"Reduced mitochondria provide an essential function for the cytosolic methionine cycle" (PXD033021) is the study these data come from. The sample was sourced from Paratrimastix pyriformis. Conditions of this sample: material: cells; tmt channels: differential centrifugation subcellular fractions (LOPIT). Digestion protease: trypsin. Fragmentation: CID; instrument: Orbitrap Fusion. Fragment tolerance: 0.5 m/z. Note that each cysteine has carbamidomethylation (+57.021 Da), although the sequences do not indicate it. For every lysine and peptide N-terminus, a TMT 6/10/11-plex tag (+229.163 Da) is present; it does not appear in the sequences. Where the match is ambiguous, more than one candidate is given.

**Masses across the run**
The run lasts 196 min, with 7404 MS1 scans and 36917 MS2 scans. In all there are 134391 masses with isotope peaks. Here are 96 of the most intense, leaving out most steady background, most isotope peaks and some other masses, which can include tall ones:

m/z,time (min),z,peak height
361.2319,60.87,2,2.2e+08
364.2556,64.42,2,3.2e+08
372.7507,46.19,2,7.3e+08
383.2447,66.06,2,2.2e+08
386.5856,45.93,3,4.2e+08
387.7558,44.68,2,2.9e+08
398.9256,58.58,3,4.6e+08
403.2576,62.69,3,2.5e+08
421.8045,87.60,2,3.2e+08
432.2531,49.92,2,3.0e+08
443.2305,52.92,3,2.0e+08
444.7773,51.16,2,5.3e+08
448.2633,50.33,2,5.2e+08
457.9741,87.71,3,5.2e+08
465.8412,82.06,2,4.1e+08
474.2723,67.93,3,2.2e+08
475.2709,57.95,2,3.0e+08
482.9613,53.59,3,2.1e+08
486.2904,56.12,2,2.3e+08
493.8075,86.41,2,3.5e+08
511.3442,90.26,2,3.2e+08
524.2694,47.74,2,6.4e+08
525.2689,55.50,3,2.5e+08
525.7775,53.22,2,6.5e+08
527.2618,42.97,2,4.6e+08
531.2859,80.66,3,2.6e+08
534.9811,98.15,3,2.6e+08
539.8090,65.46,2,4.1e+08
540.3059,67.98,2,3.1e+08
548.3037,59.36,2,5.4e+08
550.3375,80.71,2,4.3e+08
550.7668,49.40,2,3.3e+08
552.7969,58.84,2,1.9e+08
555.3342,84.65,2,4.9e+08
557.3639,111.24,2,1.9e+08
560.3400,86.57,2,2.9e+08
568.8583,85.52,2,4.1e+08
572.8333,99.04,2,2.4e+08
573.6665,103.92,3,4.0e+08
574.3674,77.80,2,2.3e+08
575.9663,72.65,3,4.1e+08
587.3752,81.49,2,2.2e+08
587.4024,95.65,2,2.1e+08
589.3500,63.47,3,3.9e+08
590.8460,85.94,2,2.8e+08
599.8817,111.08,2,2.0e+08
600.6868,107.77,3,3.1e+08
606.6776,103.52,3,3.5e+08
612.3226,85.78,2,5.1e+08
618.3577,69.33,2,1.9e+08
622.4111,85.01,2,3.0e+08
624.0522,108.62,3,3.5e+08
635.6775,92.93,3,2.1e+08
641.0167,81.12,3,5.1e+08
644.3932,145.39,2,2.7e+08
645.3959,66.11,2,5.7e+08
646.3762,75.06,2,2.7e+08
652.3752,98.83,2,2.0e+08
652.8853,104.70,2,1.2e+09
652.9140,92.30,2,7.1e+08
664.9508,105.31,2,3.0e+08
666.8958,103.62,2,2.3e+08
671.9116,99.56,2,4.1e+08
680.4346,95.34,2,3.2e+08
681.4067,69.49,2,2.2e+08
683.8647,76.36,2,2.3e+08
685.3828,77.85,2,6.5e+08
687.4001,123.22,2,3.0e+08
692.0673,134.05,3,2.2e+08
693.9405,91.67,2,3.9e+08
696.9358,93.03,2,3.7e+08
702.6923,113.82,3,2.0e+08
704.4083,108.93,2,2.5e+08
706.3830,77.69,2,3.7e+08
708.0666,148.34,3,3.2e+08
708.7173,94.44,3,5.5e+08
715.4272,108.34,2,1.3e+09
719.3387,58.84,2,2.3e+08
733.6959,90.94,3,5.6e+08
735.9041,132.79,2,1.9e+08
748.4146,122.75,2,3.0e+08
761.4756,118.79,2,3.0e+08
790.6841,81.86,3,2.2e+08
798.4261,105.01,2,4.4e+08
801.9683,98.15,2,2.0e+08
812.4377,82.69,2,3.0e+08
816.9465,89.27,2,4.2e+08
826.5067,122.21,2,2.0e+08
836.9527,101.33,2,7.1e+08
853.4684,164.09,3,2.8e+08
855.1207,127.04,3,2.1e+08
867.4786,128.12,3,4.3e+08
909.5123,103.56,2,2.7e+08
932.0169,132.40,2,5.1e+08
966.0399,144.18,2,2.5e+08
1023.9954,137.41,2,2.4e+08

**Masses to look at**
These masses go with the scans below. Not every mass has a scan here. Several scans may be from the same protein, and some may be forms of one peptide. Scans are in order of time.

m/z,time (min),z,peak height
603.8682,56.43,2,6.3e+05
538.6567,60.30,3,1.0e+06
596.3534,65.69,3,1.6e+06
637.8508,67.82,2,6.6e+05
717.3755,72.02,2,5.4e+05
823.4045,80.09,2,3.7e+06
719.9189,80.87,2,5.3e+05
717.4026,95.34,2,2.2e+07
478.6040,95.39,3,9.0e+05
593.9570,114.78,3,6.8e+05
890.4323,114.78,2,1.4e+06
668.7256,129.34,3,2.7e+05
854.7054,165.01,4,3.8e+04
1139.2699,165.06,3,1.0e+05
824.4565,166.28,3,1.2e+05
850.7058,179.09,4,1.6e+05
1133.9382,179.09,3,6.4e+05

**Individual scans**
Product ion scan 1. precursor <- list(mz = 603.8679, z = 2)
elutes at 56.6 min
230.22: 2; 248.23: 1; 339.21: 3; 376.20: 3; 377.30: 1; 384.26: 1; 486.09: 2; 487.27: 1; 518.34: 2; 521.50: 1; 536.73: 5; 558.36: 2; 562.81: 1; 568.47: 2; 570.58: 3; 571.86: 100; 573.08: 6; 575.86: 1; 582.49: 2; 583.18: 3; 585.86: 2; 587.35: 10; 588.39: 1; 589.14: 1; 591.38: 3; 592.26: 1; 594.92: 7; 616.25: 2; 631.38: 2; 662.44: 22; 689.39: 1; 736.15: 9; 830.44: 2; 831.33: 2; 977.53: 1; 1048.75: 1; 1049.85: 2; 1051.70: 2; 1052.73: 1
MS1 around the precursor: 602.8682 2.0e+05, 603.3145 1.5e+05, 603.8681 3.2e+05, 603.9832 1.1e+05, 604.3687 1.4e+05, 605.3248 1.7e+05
ID: M[Oxidation]AQLAAK (confidence 0.45); alternatively NMTLAAK (confidence 0.10)
The evidence is split between these peptides.
Peak annotations for the leading candidate: 594.92 -> precursor-H2O++, 376.20 -> y1, 831.33 -> b6, 518.34 -> y3

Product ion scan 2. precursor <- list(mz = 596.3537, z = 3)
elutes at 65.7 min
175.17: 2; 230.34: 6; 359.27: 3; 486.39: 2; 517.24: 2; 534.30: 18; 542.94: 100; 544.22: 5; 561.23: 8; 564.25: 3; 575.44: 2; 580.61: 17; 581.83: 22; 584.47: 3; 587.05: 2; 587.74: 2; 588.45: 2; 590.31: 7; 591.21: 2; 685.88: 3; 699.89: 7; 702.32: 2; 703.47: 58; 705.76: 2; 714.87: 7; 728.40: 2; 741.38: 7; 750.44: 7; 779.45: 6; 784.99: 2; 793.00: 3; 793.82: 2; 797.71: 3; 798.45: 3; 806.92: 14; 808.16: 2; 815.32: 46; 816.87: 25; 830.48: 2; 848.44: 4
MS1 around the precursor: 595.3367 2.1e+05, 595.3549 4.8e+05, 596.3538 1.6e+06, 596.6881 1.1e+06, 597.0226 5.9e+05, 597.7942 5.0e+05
ID: EGTADQKPITLR (confidence 0.98)
Peak annotations: 542.94 -> y7++, 703.47 -> b5, 534.30 -> y7-NH3++ or y7-H2O++, 806.92 -> b11++, 750.44 -> b10++, 714.87 -> y11++, 699.89 -> b9++, 741.38 -> b10-H2O++, 359.27 -> b1, 175.17 -> y1

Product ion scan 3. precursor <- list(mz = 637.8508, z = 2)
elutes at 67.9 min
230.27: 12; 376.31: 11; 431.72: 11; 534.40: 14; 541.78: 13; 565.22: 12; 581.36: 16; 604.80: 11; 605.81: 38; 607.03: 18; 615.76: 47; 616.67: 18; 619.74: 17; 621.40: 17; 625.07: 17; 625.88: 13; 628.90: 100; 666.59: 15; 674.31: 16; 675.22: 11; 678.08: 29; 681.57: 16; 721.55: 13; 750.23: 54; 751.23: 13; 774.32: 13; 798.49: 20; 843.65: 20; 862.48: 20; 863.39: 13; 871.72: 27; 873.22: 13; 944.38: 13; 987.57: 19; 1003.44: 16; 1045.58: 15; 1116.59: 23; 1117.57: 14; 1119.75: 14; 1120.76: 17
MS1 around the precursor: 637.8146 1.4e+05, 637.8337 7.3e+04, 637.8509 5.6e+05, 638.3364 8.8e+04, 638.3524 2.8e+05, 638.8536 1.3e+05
ID: TAYTYGTLR (confidence 0.70)
Peak annotations: 628.90 -> precursor-H2O++, 987.57 -> b7, 873.22 -> y7, 944.38 -> y8, 565.22 -> b3

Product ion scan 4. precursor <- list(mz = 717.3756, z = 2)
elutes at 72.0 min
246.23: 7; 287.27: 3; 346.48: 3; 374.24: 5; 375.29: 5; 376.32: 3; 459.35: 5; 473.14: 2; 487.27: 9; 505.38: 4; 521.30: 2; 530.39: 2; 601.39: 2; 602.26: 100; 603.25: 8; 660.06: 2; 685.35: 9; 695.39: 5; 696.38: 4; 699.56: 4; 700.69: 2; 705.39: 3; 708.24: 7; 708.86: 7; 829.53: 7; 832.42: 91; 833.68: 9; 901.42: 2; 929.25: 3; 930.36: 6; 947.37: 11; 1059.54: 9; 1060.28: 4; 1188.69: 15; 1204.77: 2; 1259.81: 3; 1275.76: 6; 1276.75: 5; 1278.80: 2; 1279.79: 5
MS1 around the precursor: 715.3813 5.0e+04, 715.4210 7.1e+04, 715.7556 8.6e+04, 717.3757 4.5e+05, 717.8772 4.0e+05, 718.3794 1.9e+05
ID: GSLN[Deamidated]GGLTEEAR (confidence 0.99)
Peak annotations: 602.26 -> b4, 832.42 -> y8, 1188.69 -> b10, 947.37 -> y9, 487.27 -> b3, 1059.54 -> b9, 603.25 -> b4 isotope, 246.23 -> y2, 829.53 -> b7, 375.29 -> y3, 459.35 -> a3, 374.24 -> b2, 1259.81 -> b11, 287.27 -> b1

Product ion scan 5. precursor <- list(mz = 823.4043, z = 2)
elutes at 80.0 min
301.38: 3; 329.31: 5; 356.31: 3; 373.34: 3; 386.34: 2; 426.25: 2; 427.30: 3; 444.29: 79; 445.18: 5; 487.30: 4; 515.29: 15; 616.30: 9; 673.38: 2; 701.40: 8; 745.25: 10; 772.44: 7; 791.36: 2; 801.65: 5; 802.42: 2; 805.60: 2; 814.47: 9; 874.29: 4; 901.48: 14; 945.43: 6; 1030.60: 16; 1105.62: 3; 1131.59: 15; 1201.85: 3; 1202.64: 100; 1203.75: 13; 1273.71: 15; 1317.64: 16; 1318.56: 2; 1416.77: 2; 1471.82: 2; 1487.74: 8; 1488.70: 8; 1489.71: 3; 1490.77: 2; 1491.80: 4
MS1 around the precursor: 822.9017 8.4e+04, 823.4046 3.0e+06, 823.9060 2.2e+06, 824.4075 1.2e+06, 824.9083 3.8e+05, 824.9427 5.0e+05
ID: VGEWAEEGDAPTR (confidence 0.99)
Peak annotations: 1202.64 -> b9, 444.29 -> y4, 1317.64 -> y12, 1030.60 -> b7, 1131.59 -> y10, 1273.71 -> b10, 515.29 -> b3, 901.48 -> b6, 1203.75 -> b9 isotope, 745.25 -> y7, 814.47 -> precursor-H2O++, 616.30 -> y6, 701.40 -> b4, 772.44 -> b5, 945.43 -> y9, 445.18 -> y4 isotope, 329.31 -> b1, 874.29 -> y8, 487.30 -> a3, 427.30 -> y4-NH3, 356.31 -> y3-NH3, 301.38 -> a1, 386.34 -> b2, 426.25 -> y4-H2O, 673.38 -> a4, 1318.56 -> y12 isotope, 1471.82 -> b12

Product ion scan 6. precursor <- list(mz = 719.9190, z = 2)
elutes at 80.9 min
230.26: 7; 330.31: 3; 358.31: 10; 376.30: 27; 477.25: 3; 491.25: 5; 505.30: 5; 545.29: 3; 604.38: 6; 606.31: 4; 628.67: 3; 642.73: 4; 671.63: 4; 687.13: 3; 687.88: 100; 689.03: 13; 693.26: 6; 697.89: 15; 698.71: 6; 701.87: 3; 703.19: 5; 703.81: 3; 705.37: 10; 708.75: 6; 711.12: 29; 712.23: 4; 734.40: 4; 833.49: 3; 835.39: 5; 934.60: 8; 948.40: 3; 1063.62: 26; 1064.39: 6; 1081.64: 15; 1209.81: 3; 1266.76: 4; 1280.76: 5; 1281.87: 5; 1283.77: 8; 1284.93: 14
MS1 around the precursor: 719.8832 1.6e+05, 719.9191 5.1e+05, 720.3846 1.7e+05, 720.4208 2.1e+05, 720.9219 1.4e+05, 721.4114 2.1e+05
ID: FNQLTTEK (confidence 0.55)
Peak annotations: 711.12 -> precursor-H2O++, 376.30 -> y1, 1063.62 -> b7, 358.31 -> y1-H2O, 934.60 -> b6, 491.25 -> b2, 505.30 -> y2, 606.31 -> y3, 833.49 -> b5

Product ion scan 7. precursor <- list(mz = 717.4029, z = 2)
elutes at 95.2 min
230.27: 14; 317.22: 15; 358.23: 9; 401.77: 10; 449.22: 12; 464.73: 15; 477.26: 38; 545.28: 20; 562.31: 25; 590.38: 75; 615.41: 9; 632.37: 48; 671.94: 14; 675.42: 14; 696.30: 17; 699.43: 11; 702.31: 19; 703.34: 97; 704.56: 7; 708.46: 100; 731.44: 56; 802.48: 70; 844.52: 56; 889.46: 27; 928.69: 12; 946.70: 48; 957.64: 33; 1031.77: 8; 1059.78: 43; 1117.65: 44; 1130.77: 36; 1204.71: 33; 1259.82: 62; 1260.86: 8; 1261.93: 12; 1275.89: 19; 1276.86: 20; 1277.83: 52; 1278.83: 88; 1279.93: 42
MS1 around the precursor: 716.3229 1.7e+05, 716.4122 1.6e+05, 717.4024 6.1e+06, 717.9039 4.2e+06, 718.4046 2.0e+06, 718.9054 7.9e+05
ID: SCLIVSGLAER (confidence 0.99)
Peak annotations: 708.46 -> precursor-H2O++, 703.34 -> b4, 590.38 -> b3, 802.48 -> b5, 1259.82 -> b10, 731.44 -> y7, 844.52 -> y8, 632.37 -> y6, 946.70 -> b7, 1117.65 -> y10, 1059.78 -> b8, 477.26 -> b2, 1130.77 -> b9, 957.64 -> y9, 889.46 -> b6, 562.31 -> a3, 545.28 -> y5, 317.22 -> b1, 675.42 -> a4, 449.22 -> a2, 928.69 -> b7-H2O, 358.23 -> y3-NH3, 615.41 -> y6-NH3, 1031.77 -> a8, 1260.86 -> b10 isotope

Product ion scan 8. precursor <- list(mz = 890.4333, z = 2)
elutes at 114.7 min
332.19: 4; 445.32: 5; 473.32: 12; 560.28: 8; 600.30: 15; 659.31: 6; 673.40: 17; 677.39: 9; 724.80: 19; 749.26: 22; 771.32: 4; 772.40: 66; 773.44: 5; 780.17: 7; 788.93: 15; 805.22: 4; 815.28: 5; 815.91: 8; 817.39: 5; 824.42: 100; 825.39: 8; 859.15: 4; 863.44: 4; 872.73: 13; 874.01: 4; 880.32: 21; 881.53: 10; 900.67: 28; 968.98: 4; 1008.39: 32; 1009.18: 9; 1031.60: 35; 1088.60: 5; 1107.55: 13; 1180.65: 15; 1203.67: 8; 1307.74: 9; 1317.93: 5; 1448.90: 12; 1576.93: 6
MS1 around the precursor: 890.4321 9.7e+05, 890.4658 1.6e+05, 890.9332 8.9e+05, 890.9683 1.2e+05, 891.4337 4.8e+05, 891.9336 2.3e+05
ID: SGVSLVQMGDNMQAN (confidence 0.99)
Peak annotations: 772.40 -> b6, 1031.60 -> b8, 1008.39 -> y9, 900.67 -> b7, 749.26 -> y7, 880.32 -> y8, 673.40 -> b5, 1107.55 -> y10, 473.32 -> b3, 1448.90 -> b12, 1307.74 -> y12, 1203.67 -> b10, 1576.93 -> b13, 445.32 -> a3, 773.44 -> b6 isotope, 1088.60 -> b9, 332.19 -> y3, 863.44 -> y8-NH3

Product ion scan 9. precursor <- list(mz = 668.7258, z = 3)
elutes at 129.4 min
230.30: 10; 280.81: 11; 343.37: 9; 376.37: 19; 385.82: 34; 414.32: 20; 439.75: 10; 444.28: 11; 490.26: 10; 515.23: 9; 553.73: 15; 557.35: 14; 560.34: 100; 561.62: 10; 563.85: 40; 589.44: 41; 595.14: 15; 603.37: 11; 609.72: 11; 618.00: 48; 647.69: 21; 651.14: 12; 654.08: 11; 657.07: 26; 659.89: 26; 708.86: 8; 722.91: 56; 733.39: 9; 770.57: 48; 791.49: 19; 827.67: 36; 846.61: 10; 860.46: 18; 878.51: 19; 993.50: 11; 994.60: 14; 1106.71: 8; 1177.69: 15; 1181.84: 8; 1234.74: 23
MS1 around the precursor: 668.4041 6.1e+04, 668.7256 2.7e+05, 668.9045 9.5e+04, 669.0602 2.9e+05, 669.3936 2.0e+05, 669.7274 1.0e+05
ID: TLAYLSPMAGPLPSK (confidence 0.99)
Peak annotations: 560.34 -> y3, 722.91 -> b12++, 770.57 -> y5, 618.00 -> b10++, 589.44 -> b9++, 563.85 -> y9++, 827.67 -> y6, 385.82 -> y5++, 1234.74 -> b10, 414.32 -> y6++, 878.51 -> b6, 791.49 -> b5, 376.37 -> y1, 860.46 -> b6-H2O, 1177.69 -> b9, 553.73 -> b8++, 280.81 -> y3++, 444.28 -> b2, 515.23 -> y8++ or b3, 1106.71 -> b8

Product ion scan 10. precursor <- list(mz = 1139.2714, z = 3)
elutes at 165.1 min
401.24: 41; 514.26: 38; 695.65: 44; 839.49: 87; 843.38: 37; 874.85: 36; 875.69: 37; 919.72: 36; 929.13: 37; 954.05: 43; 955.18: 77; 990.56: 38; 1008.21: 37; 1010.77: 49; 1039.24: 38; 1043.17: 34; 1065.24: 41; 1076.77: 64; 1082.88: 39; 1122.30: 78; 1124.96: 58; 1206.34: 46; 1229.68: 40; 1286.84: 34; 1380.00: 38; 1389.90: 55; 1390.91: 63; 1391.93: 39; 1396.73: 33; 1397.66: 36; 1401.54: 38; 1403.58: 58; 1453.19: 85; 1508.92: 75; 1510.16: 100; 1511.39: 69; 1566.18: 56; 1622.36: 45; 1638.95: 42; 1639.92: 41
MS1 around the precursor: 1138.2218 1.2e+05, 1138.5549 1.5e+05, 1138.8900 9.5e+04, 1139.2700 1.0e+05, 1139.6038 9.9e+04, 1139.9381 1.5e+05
ID: NVGPEISQNDLLQTCQPFGM[Oxidation]VSQLILLR (confidence 0.90)
Peak annotations: 839.49 -> b6 or y14++, 1124.96 -> y19++, 1389.90 -> y12, 1010.77 -> y17++, 695.65 -> y12++, 954.05 -> y16++, 401.24 -> y3, 514.26 -> y4, 1397.66 -> b11 isotope, 1396.73 -> b11

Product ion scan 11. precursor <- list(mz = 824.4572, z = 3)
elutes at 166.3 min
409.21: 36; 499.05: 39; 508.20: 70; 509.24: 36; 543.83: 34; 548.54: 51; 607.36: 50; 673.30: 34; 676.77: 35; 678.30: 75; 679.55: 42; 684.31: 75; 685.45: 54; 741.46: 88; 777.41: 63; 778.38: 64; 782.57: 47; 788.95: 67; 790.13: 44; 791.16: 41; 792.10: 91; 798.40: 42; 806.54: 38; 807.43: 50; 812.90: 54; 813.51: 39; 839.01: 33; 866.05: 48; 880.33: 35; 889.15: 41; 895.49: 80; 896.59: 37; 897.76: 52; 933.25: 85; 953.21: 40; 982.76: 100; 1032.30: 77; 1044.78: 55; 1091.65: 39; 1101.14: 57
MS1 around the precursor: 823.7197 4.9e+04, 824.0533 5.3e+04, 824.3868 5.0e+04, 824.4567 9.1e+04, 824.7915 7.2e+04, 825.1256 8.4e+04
ID: LLEVGPGPDCLNSLVAVVYAR (confidence 0.99)
Peak annotations: 982.76 -> b17++, 741.46 -> b5, 933.25 -> b16++, 895.49 -> b7, 1032.30 -> b18++, 678.30 -> y6, 684.31 -> b4, 508.20 -> y4, 788.95 -> y14++, 777.41 -> y7, 897.76 -> b15++, 607.36 -> y5, 866.05 -> y16++, 1091.65 -> y10, 896.59 -> b7 isotope, 409.21 -> y3

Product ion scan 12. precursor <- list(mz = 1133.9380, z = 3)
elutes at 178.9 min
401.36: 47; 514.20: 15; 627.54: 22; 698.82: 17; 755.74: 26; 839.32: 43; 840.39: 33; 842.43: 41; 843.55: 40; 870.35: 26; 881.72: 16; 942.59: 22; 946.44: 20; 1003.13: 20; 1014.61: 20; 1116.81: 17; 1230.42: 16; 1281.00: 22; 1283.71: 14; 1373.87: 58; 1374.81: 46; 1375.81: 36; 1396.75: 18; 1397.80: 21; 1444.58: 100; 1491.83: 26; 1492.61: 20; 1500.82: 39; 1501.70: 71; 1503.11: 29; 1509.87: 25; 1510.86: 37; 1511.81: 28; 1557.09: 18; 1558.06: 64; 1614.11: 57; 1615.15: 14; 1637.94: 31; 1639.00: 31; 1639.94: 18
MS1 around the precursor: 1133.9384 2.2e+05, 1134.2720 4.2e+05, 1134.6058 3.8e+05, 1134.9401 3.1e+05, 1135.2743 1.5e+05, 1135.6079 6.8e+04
Relative to scan 10, the neutral mass is about 16.00 Da lighter. Shared peaks include scan 10's b11 and y3. Moved by the same mass, divided by the ion's charge: scan 10's y12 to 1373.87, y16++ to 946.44, y19++ to 1116.81.
ID: NVGPEISQNDLLQTCQPFGMVSQLILLR (confidence 0.90)
Peak annotations: 1373.87 -> y12, 401.36 -> y3, 1374.81 -> y12 isotope, 842.43 -> y7, 1637.94 -> b13, 1639.00 -> b13 isotope, 870.35 -> b14++, 755.74 -> y6 or b12++, 1509.87 -> b12, 627.54 -> y5, 1281.00 -> y22++, 946.44 -> y16++, 1396.75 -> b11, 1557.09 -> b26++, 1116.81 -> y19++, 1230.42 -> b20++, 1283.71 -> b10

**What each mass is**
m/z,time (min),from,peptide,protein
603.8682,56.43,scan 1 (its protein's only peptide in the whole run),M[Oxidation]AQLAAK (only a guess),"Palmitoyltransferase (A0ABQ8UQ12), if the peptide is right (rests on one peptide)"
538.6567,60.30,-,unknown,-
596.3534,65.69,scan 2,EGTADQKPITLR,G-protein coupled receptors family 2 profile 2 domain-containing protein (A0ABQ8UM65)
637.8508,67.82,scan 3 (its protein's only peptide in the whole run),TAYTYGTLR (uncertain),"Nucleotide-diphospho-sugar transferase domain-containing protein (A0ABQ8U8W8), if the peptide is right (rests on one peptide)"
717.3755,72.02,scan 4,GSLN[Deamidated]GGLTEEAR,G-protein coupled receptors family 2 profile 2 domain-containing protein (A0ABQ8UM65)
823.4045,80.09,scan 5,VGEWAEEGDAPTR,G-protein coupled receptors family 2 profile 2 domain-containing protein (A0ABQ8UM65)
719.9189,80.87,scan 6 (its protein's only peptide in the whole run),FNQLTTEK (uncertain),"Uncharacterized protein (A0ABQ8USF2), if the peptide is right (rests on one peptide)"
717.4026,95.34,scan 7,SCLIVSGLAER,Polypyrimidine tract-binding protein 3 (A0ABQ8UZY9)
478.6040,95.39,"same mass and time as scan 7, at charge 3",SCLIVSGLAER,Polypyrimidine tract-binding protein 3 (A0ABQ8UZY9)
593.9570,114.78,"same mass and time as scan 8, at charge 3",SGVSLVQMGDNMQAN,Polypyrimidine tract-binding protein 3 (A0ABQ8UZY9)
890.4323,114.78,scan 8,SGVSLVQMGDNMQAN,Polypyrimidine tract-binding protein 3 (A0ABQ8UZY9)
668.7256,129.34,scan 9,TLAYLSPMAGPLPSK,Protein CLP1 homolog (A0ABQ8UU00)
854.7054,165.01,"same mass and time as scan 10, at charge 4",NVGPEISQNDLLQTCQPFGM[Oxidation]VSQLILLR,Polypyrimidine tract-binding protein 3 (A0ABQ8UZY9)
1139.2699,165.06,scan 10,NVGPEISQNDLLQTCQPFGM[Oxidation]VSQLILLR,Polypyrimidine tract-binding protein 3 (A0ABQ8UZY9)
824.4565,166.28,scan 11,LLEVGPGPDCLNSLVAVVYAR,Protein CLP1 homolog (A0ABQ8UU00)
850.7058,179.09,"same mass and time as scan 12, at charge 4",NVGPEISQNDLLQTCQPFGMVSQLILLR,Polypyrimidine tract-binding protein 3 (A0ABQ8UZY9)
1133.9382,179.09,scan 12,NVGPEISQNDLLQTCQPFGMVSQLILLR,Polypyrimidine tract-binding protein 3 (A0ABQ8UZY9)

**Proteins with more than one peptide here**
- Scans 2, 4 and 5: 3 peptides of G-protein coupled receptors family 2 profile 2 domain-containing protein (PAPYR_4663, A0ABQ8UM65). These scans cover residues 187-198 and 305-329 of its 337 residues.
- Scans 7, 8, 10 and 12: 3 peptides of Polypyrimidine tract-binding protein 3 (PAPYR_406, A0ABQ8UZY9). These scans cover residues 22-49, 244-254 and 280-294 of its 436 residues.
- Scans 9 and 11: 2 peptides of Protein CLP1 homolog (PAPYR_3092, A0ABQ8UU00). These scans cover residues 377-397 and 422-436 of its 448 residues.